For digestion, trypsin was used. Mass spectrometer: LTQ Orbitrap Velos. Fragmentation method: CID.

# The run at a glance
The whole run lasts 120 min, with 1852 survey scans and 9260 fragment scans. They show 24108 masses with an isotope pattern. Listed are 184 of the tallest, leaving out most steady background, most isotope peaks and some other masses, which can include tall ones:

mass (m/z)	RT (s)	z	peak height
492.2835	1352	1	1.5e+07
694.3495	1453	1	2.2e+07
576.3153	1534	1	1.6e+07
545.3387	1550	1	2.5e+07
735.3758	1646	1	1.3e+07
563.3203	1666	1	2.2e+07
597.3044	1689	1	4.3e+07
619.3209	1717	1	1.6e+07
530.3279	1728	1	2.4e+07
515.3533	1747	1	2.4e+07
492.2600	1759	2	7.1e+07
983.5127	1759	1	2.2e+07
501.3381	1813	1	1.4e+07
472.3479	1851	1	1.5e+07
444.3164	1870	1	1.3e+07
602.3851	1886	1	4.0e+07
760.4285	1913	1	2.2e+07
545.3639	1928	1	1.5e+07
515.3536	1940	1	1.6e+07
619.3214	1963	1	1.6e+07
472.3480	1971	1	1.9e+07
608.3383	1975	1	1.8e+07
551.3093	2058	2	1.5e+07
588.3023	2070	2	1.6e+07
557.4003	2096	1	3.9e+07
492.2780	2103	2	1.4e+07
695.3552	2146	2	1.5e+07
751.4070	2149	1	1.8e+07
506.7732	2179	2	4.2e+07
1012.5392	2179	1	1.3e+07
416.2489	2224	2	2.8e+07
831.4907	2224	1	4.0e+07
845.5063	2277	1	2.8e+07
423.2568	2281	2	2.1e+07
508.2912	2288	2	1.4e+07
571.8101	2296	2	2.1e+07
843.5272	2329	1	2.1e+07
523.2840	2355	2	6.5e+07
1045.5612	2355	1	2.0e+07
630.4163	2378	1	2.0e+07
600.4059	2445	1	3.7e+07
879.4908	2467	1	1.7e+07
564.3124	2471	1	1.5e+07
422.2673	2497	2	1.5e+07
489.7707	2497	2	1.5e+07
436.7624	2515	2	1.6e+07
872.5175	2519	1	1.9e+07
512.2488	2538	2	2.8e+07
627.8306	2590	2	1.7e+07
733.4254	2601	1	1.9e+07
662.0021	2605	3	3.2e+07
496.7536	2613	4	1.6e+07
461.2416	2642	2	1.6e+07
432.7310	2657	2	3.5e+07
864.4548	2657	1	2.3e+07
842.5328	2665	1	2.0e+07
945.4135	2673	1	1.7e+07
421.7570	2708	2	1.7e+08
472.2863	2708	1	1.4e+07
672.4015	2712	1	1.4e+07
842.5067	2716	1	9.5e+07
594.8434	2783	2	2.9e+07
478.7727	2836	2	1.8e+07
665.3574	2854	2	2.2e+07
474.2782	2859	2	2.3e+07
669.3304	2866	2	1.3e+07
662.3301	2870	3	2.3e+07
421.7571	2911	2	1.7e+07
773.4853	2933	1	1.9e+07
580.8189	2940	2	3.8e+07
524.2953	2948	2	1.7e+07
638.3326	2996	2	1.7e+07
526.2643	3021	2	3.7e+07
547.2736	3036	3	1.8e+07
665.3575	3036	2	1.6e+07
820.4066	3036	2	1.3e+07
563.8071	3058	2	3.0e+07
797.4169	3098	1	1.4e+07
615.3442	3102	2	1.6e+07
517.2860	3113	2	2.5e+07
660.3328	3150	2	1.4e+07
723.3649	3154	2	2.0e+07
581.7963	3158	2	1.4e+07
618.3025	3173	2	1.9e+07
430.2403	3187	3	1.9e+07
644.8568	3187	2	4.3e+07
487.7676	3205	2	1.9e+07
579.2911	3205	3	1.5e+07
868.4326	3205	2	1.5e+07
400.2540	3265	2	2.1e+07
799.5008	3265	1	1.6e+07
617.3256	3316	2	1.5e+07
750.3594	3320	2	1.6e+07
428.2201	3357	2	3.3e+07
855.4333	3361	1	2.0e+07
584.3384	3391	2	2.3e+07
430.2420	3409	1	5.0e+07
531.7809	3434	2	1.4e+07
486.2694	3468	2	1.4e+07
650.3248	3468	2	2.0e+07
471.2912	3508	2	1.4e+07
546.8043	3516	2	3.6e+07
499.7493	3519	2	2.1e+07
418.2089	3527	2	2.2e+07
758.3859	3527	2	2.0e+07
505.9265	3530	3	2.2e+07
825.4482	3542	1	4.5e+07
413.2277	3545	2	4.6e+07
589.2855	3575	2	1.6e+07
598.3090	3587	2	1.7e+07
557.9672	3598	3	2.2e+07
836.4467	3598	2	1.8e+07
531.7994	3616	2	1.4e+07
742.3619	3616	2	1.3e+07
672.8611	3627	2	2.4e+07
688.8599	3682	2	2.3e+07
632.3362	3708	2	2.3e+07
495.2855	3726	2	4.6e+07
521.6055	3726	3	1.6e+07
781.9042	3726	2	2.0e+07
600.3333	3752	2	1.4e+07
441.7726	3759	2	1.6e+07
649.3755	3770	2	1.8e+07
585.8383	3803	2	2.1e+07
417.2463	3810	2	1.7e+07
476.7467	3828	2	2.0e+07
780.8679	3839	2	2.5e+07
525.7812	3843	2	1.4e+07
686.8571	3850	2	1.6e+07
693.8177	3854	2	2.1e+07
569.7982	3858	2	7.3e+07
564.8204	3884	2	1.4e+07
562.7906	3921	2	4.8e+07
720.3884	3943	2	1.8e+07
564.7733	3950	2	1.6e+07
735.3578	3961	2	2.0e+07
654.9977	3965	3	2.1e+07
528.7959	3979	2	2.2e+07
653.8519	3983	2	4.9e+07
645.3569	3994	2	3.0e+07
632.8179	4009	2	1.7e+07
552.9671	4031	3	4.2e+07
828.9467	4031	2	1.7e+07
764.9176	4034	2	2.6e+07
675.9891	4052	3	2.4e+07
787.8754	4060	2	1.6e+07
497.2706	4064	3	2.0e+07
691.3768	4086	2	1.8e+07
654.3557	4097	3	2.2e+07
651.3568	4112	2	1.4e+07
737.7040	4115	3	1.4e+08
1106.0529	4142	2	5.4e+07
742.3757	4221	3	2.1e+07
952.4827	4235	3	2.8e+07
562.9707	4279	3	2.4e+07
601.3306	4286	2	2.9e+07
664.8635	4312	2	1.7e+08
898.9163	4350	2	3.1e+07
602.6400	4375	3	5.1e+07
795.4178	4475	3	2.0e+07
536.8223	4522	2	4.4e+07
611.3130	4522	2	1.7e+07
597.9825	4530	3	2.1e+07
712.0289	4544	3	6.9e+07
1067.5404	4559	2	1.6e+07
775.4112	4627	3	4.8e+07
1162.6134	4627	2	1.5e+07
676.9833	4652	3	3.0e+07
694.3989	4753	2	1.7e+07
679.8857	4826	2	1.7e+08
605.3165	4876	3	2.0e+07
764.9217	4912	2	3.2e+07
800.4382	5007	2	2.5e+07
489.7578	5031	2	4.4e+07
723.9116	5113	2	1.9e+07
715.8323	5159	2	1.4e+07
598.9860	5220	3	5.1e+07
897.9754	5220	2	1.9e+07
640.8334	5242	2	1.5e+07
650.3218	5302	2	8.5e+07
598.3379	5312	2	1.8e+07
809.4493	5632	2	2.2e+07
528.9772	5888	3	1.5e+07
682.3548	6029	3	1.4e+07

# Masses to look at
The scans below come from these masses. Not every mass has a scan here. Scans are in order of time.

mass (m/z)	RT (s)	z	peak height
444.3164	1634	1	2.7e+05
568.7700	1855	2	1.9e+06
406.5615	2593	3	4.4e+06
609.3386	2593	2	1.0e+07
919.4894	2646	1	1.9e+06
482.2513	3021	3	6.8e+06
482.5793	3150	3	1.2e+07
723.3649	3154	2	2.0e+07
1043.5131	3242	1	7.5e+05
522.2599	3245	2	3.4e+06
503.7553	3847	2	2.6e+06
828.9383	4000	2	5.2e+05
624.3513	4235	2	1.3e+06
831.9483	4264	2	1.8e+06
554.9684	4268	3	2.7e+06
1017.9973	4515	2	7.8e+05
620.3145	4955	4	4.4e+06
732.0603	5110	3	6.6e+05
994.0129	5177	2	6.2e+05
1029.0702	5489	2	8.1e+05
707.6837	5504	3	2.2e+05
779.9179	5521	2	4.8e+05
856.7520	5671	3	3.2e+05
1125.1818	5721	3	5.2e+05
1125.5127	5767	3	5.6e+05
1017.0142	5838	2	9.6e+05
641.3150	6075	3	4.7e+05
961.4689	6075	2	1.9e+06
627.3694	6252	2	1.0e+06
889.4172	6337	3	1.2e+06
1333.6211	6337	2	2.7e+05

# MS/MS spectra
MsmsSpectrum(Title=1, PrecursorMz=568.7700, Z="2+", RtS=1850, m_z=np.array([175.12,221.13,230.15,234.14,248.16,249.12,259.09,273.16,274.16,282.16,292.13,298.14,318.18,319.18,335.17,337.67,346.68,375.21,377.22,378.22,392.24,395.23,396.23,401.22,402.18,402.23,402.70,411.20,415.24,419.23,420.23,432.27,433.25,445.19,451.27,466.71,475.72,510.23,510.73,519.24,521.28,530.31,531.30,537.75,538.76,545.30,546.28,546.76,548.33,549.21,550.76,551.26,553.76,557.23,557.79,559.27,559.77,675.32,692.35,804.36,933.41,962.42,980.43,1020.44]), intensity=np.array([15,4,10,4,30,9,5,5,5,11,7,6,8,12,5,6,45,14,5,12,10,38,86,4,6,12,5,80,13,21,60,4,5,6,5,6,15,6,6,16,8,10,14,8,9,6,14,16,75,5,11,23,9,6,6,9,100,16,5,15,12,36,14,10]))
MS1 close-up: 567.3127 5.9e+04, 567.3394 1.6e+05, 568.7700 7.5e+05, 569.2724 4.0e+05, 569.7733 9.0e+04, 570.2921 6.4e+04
Peptide matches:
#1 VSEEEMTRR (0.99)
Peak assignments: y1 (175.12), y3 (432.27), y4^2 (282.16), y5 (692.35), y5^2 (346.68), y6^2 (411.20), y7^2 (475.72), y8^2 (519.24), b4 (445.19), b8 (962.42), y3-17 (415.24), y4-18 (545.30), y4-17 (546.28), y5-17 (675.32), y5-18^2 (337.67), y6-17 (804.36), y7-17 (933.41), y7-18^2 (466.71), y8-17 (1020.44), y8-18^2 (510.23), y8-17^2 (510.73), b3-18 (298.14), precursor-18^2 (559.77), int EE (259.09)

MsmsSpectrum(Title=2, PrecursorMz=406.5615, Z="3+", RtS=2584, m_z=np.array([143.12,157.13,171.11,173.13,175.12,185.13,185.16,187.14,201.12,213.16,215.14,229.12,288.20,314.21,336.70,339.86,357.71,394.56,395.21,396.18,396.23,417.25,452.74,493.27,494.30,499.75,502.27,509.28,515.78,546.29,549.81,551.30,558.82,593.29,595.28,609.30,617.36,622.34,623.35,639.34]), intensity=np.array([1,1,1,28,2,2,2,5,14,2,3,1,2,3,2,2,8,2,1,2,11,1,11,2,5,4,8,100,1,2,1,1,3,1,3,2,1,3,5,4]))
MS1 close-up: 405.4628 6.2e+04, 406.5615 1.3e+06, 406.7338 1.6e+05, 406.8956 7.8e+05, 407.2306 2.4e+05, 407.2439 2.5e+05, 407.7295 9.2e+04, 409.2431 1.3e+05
Peptide matches:
#1 TLKVTEEEIR (0.85)
Peak assignments: y1 (175.12), y2 (288.20), y3 (417.25), y4 (546.29), y8^2 (502.27), y9^2 (558.82), b2 (215.14), b6^2 (336.70), y8-18^2 (493.27), y9-18^2 (549.81), a2 (187.14)

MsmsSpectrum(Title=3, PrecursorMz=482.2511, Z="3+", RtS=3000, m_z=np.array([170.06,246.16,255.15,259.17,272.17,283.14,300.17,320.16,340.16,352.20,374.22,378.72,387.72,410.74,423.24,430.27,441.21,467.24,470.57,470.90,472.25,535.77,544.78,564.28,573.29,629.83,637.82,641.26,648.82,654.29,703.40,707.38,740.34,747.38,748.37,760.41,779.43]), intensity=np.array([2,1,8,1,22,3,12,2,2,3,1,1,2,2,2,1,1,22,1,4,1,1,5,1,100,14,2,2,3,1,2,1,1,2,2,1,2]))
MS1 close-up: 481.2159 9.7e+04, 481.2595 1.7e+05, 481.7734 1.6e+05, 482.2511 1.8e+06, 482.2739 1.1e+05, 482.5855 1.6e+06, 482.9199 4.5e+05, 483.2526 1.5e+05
Peptide matches:
#1 WIGENAAADKIEK (0.99)
Peak assignments: y4^2 (259.17), y6 (703.40), y6^2 (352.20), y7^2 (387.72), y8^2 (423.24), y10^2 (544.78), y11^2 (573.29), y12^2 (629.83), b2 (300.17), y7-18^2 (378.72), y10-18^2 (535.77), y11-18^2 (564.28), b6-17 (654.29), a2 (272.17)

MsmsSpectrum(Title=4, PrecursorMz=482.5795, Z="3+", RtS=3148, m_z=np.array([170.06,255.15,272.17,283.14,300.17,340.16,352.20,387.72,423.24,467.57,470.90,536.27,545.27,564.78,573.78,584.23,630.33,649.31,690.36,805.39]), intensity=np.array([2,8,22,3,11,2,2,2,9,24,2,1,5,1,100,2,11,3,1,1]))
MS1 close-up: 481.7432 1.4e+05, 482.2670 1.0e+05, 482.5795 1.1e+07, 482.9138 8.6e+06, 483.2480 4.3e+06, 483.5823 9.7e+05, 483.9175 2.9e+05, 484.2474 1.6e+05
Relative to scan 3, this peptide measures about 0.99 Da heavier. Recurring here: that scan's b2, y6^2, y7^2 and y8^2. Moved by the same mass, divided by the ion's charge: that scan's y10^2 to 545.27, y11^2 to 573.78, y12^2 to 630.33.
Peptide matches:
#1 WIGEN[Deamidated]AAADKIEK (0.95)
Peak assignments: y6^2 (352.20), y7^2 (387.72), y8^2 (423.24), y10^2 (545.27), y11^2 (573.78), y12^2 (630.33), b2 (300.17), y10-18^2 (536.27), y11-18^2 (564.78), b5-17 (584.23), a2 (272.17)

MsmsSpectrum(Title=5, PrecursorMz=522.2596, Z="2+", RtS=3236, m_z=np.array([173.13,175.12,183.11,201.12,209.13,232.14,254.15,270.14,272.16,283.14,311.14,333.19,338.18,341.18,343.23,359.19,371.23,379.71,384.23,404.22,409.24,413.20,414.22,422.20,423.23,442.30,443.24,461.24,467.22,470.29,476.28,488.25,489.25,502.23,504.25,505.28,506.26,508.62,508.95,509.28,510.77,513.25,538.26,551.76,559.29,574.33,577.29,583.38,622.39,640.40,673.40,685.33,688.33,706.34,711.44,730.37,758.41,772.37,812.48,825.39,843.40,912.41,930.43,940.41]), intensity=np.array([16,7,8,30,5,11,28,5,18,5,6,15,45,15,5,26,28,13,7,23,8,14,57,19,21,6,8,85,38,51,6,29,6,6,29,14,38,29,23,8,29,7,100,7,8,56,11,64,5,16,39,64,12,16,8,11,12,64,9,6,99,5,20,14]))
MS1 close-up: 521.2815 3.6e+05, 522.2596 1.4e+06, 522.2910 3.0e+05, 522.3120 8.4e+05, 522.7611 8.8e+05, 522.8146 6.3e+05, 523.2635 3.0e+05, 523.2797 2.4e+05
Peptide matches:
#1 LSASFAQ[Deamidated]YR (0.99)
Peak assignments: y1 (175.12), y2 (338.18), y3 (467.22), y4 (538.26), y5 (685.33), y7 (843.40), y7^2 (422.20), y8 (930.43), b2 (201.12), b3 (272.16), b4 (359.19), b5 (506.26), b6 (577.29), b7 (706.34), y7-18 (825.39), y7-18^2 (413.20), y8-18 (912.41), b2-18 (183.11), b3-18 (254.15), b4-18 (341.18), b5-18 (488.25), b6-18 (559.29), b7-18 (688.33), a2 (173.13)

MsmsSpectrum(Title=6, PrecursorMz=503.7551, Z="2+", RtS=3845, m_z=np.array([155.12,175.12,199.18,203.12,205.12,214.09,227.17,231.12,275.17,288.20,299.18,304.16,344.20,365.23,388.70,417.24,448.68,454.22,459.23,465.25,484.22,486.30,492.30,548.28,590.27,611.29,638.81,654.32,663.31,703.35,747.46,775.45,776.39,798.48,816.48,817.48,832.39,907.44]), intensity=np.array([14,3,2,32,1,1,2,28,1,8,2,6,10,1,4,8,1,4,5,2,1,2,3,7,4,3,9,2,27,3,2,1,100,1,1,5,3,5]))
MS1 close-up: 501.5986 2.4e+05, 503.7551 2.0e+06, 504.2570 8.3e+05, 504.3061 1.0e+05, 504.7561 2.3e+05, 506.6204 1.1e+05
Peptide matches:
#1 VMLDMIER (0.99)
Peak assignments: y1 (175.12), y2 (304.16), y3 (417.24), y4 (548.28), y5 (663.31), y6 (776.39), y6^2 (388.70), y7 (907.44), y7^2 (454.22), b2 (231.12), b3 (344.20), b4 (459.23), b5 (590.27), b6 (703.35), b7 (832.39), a2 (203.12)

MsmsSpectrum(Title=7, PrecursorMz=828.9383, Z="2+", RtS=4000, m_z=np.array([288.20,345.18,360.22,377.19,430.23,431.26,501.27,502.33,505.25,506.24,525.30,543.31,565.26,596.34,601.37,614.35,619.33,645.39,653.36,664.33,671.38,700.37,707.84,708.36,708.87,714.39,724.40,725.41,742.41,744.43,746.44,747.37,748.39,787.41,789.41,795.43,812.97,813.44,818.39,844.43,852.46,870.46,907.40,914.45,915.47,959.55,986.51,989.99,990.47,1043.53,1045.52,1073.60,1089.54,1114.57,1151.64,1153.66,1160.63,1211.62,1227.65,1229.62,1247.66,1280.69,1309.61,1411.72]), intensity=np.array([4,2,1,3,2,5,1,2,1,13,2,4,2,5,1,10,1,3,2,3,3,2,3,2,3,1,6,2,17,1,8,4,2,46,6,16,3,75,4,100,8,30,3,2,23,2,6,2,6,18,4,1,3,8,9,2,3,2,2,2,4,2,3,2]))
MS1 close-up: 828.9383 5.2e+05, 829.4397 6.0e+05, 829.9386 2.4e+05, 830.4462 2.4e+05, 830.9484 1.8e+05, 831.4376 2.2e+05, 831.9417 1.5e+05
Peptide matches:
#1 TSAVAIAGAAGPAIEMAR (0.99)
Peak assignments: y3 (377.19), y4 (506.24), y5 (619.33), y7 (787.41), y8 (844.43), y9 (915.47), y10 (986.51), y11 (1043.53), y12 (1114.57), y13 (1227.65), b5 (430.23), b6 (543.31), b7 (614.35), b8 (671.38), b9 (742.41), b10 (813.44), b11 (870.46), b14 (1151.64), b15 (1280.69), b16 (1411.72), b6-18 (525.30), b7-18 (596.34), b8-18 (653.36), b9-18 (724.40), b10-18 (795.43), b11-18 (852.46)

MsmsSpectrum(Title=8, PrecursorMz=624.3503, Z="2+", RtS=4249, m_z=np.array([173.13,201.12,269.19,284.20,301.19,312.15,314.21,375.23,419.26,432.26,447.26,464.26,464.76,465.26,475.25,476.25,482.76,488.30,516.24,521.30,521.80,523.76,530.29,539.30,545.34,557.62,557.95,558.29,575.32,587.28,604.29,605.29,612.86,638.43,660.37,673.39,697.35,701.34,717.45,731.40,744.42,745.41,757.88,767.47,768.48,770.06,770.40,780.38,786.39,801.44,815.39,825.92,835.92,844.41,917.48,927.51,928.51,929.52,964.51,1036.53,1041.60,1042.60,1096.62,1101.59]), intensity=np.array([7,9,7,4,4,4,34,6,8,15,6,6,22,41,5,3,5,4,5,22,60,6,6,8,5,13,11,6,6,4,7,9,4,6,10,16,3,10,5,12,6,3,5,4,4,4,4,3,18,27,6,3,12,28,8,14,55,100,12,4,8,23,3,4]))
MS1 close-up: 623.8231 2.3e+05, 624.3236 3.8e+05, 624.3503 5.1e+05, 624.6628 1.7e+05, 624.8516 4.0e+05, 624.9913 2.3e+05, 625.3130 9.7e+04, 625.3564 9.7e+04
Peptide matches:
#1 LGLYGAGQDLLK (0.45)
#2 IGLYGAGQDLLK (0.45)
Peak assignments under the best match: y4 (488.30), y6 (673.39), y7 (744.42), y8 (801.44), y9 (964.51), y9^2 (482.76), y10^2 (539.30), b3 (284.20), b4 (447.26), b6 (575.32), b11 (1101.59), y10-18^2 (530.29), a4 (419.26)

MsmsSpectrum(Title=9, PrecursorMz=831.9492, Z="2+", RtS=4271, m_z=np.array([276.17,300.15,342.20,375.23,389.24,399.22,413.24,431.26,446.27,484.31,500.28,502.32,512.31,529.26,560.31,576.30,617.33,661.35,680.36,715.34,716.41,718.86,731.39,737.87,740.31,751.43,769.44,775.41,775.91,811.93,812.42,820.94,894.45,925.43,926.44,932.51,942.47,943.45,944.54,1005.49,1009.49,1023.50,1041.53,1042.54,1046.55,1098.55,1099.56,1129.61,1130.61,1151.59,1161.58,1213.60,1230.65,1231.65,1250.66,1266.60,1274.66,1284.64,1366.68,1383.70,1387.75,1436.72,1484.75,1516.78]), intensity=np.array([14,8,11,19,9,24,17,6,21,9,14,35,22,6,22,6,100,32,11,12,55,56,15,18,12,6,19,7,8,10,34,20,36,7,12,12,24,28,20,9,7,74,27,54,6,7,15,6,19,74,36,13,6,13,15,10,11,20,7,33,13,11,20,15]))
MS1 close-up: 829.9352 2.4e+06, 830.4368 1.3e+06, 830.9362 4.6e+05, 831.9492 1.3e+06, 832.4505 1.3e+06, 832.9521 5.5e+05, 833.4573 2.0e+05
Peptide matches:
#1 IIN[Deamidated]AVKEYNDLLQ[Deamidated]K (0.99)
Peak assignments: y3 (389.24), y4 (502.32), y6 (731.39), y7 (894.45), y8 (1023.50), y9 (1151.59), y9^2 (576.30), y10 (1250.66), y11^2 (661.35), y12 (1436.72), y12^2 (718.86), y13^2 (775.41), b3 (342.20), b4 (413.24), b5 (512.31), b7 (769.44), b8 (932.51), b9 (1046.55), b10 (1161.58), b11 (1274.66), b12 (1387.75), b13 (1516.78), y4-18 (484.31), y8-18 (1005.49), b7-18 (751.43), int IN[Deamidated]A (300.15), int IN[Deamidated]AV (399.22), y13^2 iso1 (775.91)

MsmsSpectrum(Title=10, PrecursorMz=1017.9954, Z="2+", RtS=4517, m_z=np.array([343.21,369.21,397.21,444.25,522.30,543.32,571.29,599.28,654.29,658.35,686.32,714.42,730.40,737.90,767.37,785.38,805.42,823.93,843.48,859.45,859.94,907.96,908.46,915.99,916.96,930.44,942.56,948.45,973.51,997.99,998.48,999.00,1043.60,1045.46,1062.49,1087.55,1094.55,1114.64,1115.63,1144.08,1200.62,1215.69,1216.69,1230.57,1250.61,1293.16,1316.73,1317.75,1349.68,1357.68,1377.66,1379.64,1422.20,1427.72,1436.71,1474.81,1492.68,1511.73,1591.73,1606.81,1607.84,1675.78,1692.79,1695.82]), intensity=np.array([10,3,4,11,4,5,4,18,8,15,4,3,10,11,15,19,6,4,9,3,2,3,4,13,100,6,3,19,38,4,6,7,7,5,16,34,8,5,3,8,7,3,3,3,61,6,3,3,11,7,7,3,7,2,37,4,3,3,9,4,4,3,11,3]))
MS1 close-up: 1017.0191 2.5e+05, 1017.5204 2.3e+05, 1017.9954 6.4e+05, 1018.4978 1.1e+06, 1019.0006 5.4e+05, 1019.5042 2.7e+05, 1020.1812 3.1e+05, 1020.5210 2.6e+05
Peptide matches:
#1 MAPEGISVYNPAFDVTPAR (0.99)
Peak assignments: y3 (343.21), y4 (444.25), y5 (543.32), y6 (658.35), y7 (805.42), y9 (973.51), y10 (1087.55), y11 (1250.61), y12 (1349.68), y13 (1436.71), y15 (1606.81), y17^2 (916.96), b6 (599.28), b7 (686.32), b8 (785.38), b9 (948.45), b10 (1062.49), b12 (1230.57), b13 (1377.66), b14 (1492.68), b15 (1591.73), b16 (1692.79), y17-18^2 (907.96), b8-18 (767.37), b9-18 (930.44), b10-17 (1045.46), b16-17 (1675.78), a6 (571.29), int VTPA (369.21), int PEGI (397.21), y17-18^2 iso1 (908.46)

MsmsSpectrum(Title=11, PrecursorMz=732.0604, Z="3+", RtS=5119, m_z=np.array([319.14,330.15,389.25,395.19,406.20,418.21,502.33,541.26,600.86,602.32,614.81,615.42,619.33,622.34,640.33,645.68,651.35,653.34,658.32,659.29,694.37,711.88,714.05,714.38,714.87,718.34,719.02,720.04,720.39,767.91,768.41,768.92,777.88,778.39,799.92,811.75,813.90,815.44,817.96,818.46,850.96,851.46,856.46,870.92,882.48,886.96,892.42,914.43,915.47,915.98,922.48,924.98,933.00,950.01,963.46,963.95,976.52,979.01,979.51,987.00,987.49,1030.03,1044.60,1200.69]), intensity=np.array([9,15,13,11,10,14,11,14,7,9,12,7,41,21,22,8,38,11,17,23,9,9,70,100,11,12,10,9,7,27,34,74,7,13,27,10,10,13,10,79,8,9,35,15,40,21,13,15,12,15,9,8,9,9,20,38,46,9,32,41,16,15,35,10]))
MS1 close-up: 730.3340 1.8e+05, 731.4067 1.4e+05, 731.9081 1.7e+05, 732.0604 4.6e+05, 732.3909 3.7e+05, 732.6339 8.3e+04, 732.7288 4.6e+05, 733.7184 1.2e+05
Peptide matches:
#1 EISTQVN[Deamidated]LLSINAAIEAAHAK (0.50)
#2 EISTQVNLLSIN[Deamidated]AAIEAAHAK (0.30)
Peak assignments under the best match: y15^2 (768.92), y16^2 (818.46), y17^2 (882.48), y18^2 (933.00), y18^3 (622.34), y19^2 (976.52), y19^3 (651.35), b5-18 (541.26), b6-18 (640.33)

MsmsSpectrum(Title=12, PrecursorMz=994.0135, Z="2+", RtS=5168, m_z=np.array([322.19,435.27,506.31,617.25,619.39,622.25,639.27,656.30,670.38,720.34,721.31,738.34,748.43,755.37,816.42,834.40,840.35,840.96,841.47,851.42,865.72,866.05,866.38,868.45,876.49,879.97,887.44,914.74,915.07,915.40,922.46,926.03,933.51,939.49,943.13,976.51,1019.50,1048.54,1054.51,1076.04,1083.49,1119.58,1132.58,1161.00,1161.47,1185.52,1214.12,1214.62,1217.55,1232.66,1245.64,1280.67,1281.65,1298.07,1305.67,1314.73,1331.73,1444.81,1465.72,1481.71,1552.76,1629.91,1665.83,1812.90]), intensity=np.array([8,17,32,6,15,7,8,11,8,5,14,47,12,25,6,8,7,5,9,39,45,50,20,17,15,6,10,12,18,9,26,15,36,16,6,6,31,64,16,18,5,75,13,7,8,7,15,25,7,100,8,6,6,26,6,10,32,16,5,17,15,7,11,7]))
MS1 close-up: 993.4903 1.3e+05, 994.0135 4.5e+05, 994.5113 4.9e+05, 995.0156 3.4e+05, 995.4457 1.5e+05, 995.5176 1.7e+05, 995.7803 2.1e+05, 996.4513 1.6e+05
Peptide matches:
#1 NNEGQLVLADGQEIALFR (0.99)
Peak assignments: y2 (322.19), y3 (435.27), y4 (506.31), y5 (619.39), y6 (748.43), y7 (876.49), y8 (933.51), y9 (1048.54), y10 (1119.58), y11 (1232.66), y12 (1331.73), y13 (1444.81), y15 (1629.91), y16^2 (879.97), b6 (656.30), b7 (755.37), b8 (868.45), b9 (939.49), b10 (1054.51), b14 (1481.71), b15 (1552.76), b16 (1665.83), b17 (1812.90), b6-17 (639.27), b7-17 (738.34), b8-17 (851.42), b9-17 (922.46)

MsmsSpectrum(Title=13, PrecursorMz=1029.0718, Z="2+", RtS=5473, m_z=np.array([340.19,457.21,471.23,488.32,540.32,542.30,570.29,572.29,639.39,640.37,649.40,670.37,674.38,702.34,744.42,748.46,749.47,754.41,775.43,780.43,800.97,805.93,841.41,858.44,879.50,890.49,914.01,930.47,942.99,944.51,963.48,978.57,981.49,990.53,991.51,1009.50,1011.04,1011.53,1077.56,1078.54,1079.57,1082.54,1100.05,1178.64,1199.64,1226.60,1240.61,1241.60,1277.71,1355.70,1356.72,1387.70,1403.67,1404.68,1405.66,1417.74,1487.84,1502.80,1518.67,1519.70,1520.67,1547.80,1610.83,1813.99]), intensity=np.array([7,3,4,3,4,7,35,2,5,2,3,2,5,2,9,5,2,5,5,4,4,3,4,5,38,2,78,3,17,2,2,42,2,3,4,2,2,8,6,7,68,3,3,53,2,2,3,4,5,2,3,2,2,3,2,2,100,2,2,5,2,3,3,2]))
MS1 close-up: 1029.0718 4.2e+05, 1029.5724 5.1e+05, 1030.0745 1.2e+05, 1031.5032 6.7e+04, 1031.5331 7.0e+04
Peptide matches:
#1 MVPEIPLVVPEVNPDALPK (0.99)
Peak assignments: y6 (640.37), y7 (754.41), y10 (1079.57), y11 (1178.64), y12 (1277.71), y14 (1487.84), y14^2 (744.42), y15^2 (800.97), y17^2 (914.01), b4 (457.21), b5 (570.29), b7 (780.43), b8 (879.50), b9 (978.57), a5 (542.30), int PEI (340.19)

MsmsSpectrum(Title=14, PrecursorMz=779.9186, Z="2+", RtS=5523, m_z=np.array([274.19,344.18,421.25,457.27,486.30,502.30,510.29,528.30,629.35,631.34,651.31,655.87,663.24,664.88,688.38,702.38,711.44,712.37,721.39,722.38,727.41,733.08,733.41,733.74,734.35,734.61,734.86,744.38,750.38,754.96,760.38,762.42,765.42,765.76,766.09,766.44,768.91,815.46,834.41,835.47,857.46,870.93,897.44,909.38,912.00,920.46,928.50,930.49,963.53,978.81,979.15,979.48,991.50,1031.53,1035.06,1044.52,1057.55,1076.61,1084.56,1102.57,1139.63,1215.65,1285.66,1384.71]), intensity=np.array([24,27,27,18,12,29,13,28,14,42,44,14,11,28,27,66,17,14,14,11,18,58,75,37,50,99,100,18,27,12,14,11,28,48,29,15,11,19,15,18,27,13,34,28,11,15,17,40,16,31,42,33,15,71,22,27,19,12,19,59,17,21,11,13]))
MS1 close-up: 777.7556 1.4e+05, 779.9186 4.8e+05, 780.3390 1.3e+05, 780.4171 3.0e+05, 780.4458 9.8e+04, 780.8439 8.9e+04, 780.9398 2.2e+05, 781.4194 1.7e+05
Peptide matches:
#1 TELLATDIAEDLVR (0.99)
Peak assignments: y2 (274.19), y4 (502.30), y5 (631.34), y6 (702.38), y7 (815.46), y8 (930.49), y9 (1031.53), y10 (1102.57), y11 (1215.65), y12^2 (664.88), b3 (344.18), b4 (457.27), b5 (528.30), b6 (629.35), b7 (744.38), b8 (857.46), b9 (928.50), b10 (1057.55), b12 (1285.66), b13 (1384.71), y10-18 (1084.56), y12-18^2 (655.87), b5-18 (510.29)

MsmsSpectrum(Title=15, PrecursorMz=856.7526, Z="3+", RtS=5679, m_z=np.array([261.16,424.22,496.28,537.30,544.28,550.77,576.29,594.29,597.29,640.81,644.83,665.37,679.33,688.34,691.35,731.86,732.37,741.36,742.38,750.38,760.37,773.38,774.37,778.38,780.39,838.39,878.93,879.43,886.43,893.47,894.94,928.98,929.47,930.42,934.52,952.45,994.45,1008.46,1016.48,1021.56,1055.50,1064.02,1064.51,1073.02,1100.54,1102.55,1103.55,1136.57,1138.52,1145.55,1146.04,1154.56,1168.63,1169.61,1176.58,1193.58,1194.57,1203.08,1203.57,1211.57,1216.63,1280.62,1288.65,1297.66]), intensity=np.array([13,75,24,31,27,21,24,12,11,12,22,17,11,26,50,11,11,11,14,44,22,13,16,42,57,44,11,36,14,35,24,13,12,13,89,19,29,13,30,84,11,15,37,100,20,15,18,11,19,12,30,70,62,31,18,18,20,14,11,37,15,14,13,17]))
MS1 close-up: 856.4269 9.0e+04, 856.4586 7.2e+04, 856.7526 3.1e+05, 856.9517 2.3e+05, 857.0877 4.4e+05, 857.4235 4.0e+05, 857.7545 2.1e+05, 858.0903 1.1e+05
Peptide matches:
#1 SKIENELTEMLSGNELDQIYNK (0.90)
Peak assignments: y2 (261.16), y3 (424.22), y4 (537.30), y5 (665.37), y6 (780.39), y7 (893.47), y9 (1136.57), y10 (1193.58), y10^2 (597.29), y11 (1280.62), y11^2 (640.81), b11 (1288.65), b11^2 (644.83), b12^2 (688.34), b15^2 (838.39), b16^2 (894.94), b17^2 (952.45), b18^2 (1016.48), b19^2 (1073.02), b20^2 (1154.56), b21^2 (1211.57), b12-18^2 (679.33), b16-17^2 (886.43), b19-18^2 (1064.02), b19-17^2 (1064.51), b20-18^2 (1145.55), b20-17^2 (1146.04), y10 iso1 (1194.57)

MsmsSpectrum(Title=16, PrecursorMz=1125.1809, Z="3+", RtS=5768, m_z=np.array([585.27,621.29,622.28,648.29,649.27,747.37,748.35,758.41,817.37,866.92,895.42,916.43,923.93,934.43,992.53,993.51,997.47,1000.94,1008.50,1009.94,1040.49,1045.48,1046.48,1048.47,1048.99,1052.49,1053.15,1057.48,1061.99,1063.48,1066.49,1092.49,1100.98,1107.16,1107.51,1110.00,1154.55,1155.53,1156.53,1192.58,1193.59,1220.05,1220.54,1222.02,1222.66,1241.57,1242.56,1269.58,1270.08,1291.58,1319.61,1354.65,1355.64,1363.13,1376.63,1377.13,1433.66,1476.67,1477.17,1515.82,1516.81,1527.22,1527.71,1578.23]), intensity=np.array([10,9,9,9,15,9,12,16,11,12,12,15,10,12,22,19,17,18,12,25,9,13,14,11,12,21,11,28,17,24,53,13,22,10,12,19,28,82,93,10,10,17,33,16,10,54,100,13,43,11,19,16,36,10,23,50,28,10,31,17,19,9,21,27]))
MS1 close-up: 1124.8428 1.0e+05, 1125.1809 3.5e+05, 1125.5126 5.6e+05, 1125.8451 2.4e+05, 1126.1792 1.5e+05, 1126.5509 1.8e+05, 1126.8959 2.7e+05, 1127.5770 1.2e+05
Peptide matches:
#1 SMTTSLDVVEGMQ[Deamidated]FDRGYISPYFVTDQ[Deamidated]ER (0.98)
Peak assignments: y5 (649.27), y6 (748.35), y7 (895.42), y9 (1155.53), y10 (1242.56), y11 (1355.64), y15^2 (923.93), y16^2 (997.47), y17^2 (1061.99), y20^2 (1220.54), y21^2 (1270.08), y22^2 (1319.61), y23^2 (1377.13), y24^2 (1433.66), y25^2 (1477.17), y26^2 (1527.71), y27^2 (1578.23), y27^3 (1052.49), b6 (621.29), b18^2 (1009.94), b19^2 (1066.49), b20^2 (1110.00), b24^2 (1363.13), b8-18 (817.37), b10-18 (1045.48), b18-18^2 (1000.94), b19-18^2 (1057.48), b10-18 iso1 (1046.48), y9 iso1 (1156.53)

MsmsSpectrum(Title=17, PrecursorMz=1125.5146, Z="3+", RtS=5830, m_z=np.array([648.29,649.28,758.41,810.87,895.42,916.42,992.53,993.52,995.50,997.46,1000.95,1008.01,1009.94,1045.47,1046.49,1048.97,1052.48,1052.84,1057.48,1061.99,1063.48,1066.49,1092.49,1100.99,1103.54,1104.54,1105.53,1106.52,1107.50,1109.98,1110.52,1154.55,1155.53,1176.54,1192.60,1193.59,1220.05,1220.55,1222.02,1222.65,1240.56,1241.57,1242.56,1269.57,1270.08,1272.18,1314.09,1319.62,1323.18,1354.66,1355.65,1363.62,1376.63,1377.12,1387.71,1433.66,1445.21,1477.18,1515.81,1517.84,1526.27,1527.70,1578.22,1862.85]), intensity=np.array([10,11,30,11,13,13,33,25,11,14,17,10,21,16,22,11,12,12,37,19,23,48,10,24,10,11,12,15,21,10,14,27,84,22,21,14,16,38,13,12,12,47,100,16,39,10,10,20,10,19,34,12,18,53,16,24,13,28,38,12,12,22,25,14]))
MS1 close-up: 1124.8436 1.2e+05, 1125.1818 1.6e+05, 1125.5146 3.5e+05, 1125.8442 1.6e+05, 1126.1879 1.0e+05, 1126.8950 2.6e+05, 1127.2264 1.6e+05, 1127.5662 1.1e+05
Peptide matches:
#1 SMTTSLDVVEGMQ[Deamidated]FDRGYISPYFVTDQER as its M+2 isotope (0.75)
Peak assignments: y5 (648.29), y8 (1057.48), y9 (1154.55), y10 (1241.57), y11 (1354.66), y19^2 (1155.53), y20^2 (1220.05), y21^2 (1269.57), y23^2 (1376.63), b14 (1527.70), b18^2 (1009.94), b19^2 (1066.49), b20^2 (1109.98), y17-18^2 (1052.48), b10-18 (1045.47), b18-18^2 (1000.95), b20-18^2 (1100.99), y20^2 iso1 (1220.55), y21^2 iso1 (1270.08)

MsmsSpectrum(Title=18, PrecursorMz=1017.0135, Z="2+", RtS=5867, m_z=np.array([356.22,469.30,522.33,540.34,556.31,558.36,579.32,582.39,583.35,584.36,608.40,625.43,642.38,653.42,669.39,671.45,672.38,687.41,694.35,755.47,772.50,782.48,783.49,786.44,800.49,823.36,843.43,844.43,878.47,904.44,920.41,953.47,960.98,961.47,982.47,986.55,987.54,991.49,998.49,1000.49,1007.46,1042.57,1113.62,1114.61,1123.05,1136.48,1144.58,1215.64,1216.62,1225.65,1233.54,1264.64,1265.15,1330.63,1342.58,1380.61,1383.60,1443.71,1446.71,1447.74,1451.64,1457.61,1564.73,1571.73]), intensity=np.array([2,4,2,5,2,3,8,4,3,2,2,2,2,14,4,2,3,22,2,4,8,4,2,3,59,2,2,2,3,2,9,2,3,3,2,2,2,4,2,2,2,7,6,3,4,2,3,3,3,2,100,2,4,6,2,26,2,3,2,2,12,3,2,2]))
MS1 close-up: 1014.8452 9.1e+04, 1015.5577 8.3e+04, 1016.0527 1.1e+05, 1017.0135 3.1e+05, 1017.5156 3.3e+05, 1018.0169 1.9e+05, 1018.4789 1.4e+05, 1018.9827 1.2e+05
Peptide matches:
#1 LLLEIAFPESPDMDSLSR (0.90)
Peak assignments: y7 (823.36), y8 (920.41), y10 (1136.48), y11 (1233.54), y12 (1380.61), y13 (1451.64), y14 (1564.73), b4 (469.30), b5 (582.39), b6 (653.42), b7 (800.49), b10 (1113.62), b7-18 (782.48), a6 (625.43), a7 (772.50), int LLE (356.22)

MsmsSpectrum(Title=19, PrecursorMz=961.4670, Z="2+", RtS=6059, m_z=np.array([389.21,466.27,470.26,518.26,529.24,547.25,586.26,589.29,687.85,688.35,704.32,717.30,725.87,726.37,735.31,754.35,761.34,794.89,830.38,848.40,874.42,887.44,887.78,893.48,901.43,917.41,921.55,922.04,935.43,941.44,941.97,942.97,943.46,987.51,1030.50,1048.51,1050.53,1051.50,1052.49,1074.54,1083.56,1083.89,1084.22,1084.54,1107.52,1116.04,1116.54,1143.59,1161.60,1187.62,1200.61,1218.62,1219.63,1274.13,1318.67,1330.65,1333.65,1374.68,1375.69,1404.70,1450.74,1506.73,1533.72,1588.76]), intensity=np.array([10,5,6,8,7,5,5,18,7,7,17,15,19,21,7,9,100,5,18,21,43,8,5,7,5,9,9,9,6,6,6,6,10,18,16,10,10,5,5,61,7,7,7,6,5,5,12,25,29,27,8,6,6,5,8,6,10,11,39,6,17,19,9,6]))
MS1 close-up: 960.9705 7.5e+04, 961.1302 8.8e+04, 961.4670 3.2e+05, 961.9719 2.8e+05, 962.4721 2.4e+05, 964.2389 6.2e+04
Peptide matches:
#1 TGSGIMGMISLLGDAENQK (0.99)
Peak assignments: y3 (389.21), y4 (518.26), y5 (589.29), y6 (704.32), y7 (761.34), y8 (874.42), y9 (987.51), y10 (1074.54), y11 (1187.62), y12 (1318.67), y13 (1375.69), y13^2 (688.35), y14 (1506.73), b6 (547.25), b8 (735.31), b9 (848.40), b10 (935.43), b11 (1048.51), b12 (1161.60), b13 (1218.62), b14 (1333.65), b15 (1404.70), b16 (1533.72), b6-18 (529.24), b7-18 (586.26), b8-18 (717.30), b9-18 (830.38), b10-18 (917.41), b11-18 (1030.50), b12-18 (1143.59), b13-18 (1200.61), b13 iso1 (1219.63)

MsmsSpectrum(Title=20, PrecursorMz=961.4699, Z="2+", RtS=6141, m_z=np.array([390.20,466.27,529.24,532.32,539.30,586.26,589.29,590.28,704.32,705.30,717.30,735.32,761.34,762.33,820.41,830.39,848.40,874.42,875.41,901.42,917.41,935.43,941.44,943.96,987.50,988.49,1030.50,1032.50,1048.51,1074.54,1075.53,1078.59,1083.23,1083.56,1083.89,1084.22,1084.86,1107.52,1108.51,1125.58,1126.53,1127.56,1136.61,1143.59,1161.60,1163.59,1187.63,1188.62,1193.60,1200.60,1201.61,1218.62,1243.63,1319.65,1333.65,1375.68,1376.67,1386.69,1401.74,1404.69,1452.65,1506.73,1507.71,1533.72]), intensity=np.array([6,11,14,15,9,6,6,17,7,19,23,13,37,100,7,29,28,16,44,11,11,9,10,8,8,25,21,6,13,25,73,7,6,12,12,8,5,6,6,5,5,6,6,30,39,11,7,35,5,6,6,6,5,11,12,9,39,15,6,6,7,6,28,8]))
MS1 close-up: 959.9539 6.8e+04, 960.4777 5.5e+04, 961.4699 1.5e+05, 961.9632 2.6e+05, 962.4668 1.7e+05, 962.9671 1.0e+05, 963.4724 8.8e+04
Same precursor as scan 19. The peaks in common include scan 19's y6, y7, y8, y9, y10, y11, y13 and y14.
Peptide matches:
#1 TGSGIMGMISLLGDAENQK (0.99)
Peak assignments: y5 (589.29), y6 (704.32), y7 (761.34), y8 (874.42), y9 (987.50), y10 (1074.54), y11 (1187.63), y13 (1375.68), y14 (1506.73), b8 (735.32), b9 (848.40), b10 (935.43), b11 (1048.51), b12 (1161.60), b13 (1218.62), b14 (1333.65), b15 (1404.69), b16 (1533.72), b6-18 (529.24), b7-18 (586.26), b8-18 (717.30), b9-18 (830.39), b10-18 (917.41), b11-18 (1030.50), b12-18 (1143.59), b13-18 (1200.60), b15-18 (1386.69), a9 (820.41), b13-18 iso1 (1201.61)

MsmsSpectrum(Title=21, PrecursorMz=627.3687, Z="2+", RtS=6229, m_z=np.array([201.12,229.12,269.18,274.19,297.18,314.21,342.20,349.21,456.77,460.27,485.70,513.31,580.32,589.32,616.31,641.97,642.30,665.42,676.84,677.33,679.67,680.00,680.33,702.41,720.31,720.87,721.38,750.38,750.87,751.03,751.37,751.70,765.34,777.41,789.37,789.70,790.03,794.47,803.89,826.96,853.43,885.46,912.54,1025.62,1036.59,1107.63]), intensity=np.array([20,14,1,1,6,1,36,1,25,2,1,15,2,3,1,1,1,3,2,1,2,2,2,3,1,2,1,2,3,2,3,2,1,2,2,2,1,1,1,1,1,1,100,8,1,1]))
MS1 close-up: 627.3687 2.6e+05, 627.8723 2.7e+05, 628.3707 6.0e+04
Peptide matches:
#1 DLLPILEQ[Deamidated]IAK (0.95)
Peak assignments: y4 (460.27), y5 (589.32), y6 (702.41), y8 (912.54), y8^2 (456.77), y9 (1025.62), y9^2 (513.31), b2 (229.12), b3 (342.20), b6 (665.42), b7 (794.47), b9 (1036.59), b10 (1107.63), a2 (201.12), a3 (314.21)

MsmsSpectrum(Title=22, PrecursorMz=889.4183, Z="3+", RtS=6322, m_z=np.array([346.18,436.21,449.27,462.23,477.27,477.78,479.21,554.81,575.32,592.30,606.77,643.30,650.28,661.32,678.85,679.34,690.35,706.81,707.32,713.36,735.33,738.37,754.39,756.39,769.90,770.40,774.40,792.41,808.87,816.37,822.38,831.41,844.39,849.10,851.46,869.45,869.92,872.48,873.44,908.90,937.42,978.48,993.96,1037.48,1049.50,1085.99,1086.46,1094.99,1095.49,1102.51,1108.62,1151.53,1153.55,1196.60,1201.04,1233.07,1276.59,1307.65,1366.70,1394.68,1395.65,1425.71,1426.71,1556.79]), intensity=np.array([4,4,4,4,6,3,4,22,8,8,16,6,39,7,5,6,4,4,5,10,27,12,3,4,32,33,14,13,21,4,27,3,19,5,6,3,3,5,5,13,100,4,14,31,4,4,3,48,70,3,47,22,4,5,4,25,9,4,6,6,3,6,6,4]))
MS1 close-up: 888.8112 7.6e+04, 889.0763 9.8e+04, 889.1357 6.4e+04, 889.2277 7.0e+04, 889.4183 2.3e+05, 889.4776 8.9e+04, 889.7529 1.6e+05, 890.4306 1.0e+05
Peptide matches:
#1 ISYLDSIGEAFGLSPEDYFDDRR as its M+1 isotope (0.99)
Peak assignments: y6^2 (436.21), y9^2 (606.77), y10^2 (650.28), y11^2 (706.81), y12^2 (735.33), y13^2 (808.87), y14^2 (844.39), y15^2 (908.90), y16^2 (937.42), y17^2 (993.96), y18^2 (1037.48), y19^2 (1094.99), y20^2 (1151.53), y21^2 (1233.07), y21^3 (822.38), y22^2 (1276.59), b4 (477.27), b5 (592.30), b6 (679.34), b7 (792.41), b9 (978.48), b10 (1049.50), b13 (1366.70), y19-18^2 (1085.99), b3-18 (346.18), b6-18 (661.32), b7-18 (774.40), b8-18 (831.41), a4 (449.27), int SYLD (479.21), y11^2 iso1 (707.32), y19^2 iso1 (1095.49)

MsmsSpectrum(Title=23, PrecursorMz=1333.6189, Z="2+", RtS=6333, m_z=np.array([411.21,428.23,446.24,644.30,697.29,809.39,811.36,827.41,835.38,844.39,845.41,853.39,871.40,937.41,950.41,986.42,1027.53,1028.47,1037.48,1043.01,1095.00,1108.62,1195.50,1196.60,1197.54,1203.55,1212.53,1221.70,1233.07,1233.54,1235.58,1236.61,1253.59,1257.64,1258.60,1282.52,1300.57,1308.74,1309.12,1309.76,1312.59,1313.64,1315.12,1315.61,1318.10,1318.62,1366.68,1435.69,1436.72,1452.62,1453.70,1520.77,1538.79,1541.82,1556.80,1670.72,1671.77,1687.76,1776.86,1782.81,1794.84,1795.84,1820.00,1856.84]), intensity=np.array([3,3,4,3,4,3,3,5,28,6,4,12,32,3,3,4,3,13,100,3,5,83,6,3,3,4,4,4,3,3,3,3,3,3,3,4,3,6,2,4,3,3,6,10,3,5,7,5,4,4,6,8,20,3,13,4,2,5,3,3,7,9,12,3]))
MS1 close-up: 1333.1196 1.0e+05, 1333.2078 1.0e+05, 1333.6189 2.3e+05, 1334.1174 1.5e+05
Peptide matches:
#1 ISYLDSIGEAFGLSPEDYFDDRR as its M+1 isotope (0.99)
Peak assignments: y3 (446.24), y6 (871.40), y7 (986.42), y9 (1212.53), y14 (1687.76), y14^2 (844.39), y16^2 (937.41), y18^2 (1037.48), y19^2 (1095.00), y21^2 (1233.07), b11 (1196.60), b12 (1253.59), b13 (1366.68), b14 (1453.70), b17 (1794.84), y3-18 (428.23), y6-18 (853.39), y9-17 (1195.50), y10-17 (1282.52), y12-17 (1452.62), y14-17 (1670.72), y14-18^2 (835.38), y16-17 (1856.84), y18-18^2 (1028.47), b12-18 (1235.58), b14-18 (1435.69), b17-18 (1776.86), b17 iso1 (1795.84)

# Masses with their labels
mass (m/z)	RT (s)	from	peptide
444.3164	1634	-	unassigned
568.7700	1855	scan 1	VSEEEMTRR
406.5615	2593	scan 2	TLKVTEEEIR
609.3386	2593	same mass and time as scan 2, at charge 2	TLKVTEEEIR
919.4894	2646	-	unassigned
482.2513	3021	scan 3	WIGENAAADKIEK
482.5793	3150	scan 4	WIGEN[Deamidated]AAADKIEK
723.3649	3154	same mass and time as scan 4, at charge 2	WIGEN[Deamidated]AAADKIEK
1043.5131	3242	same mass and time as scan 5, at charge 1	LSASFAQ[Deamidated]YR
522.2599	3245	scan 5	LSASFAQ[Deamidated]YR
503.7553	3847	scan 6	VMLDMIER
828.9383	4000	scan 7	TSAVAIAGAAGPAIEMAR
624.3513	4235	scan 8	LGLYGAGQDLLK (I or L uncertain)
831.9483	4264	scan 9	IIN[Deamidated]AVKEYNDLLQ[Deamidated]K
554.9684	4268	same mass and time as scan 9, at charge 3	IIN[Deamidated]AVKEYNDLLQ[Deamidated]K
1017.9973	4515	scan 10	MAPEGISVYNPAFDVTPAR
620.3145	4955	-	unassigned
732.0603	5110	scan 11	EISTQVN[Deamidated]LLSINAAIEAAHAK (only a guess)
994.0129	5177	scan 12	NNEGQLVLADGQEIALFR
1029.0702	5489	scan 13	MVPEIPLVVPEVNPDALPK
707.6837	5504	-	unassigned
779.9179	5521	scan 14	TELLATDIAEDLVR
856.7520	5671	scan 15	SKIENELTEMLSGNELDQIYNK
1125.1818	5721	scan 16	SMTTSLDVVEGMQ[Deamidated]FDRGYISPYFVTDQ[Deamidated]ER
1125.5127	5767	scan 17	SMTTSLDVVEGMQ[Deamidated]FDRGYISPYFVTDQER as its M+2 isotope (uncertain)
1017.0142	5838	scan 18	LLLEIAFPESPDMDSLSR
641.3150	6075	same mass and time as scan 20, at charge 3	TGSGIMGMISLLGDAENQK
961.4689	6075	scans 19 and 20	TGSGIMGMISLLGDAENQK
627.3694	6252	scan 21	DLLPILEQ[Deamidated]IAK
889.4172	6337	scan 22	ISYLDSIGEAFGLSPEDYFDDRR as its M+1 isotope
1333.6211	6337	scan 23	ISYLDSIGEAFGLSPEDYFDDRR as its M+1 isotope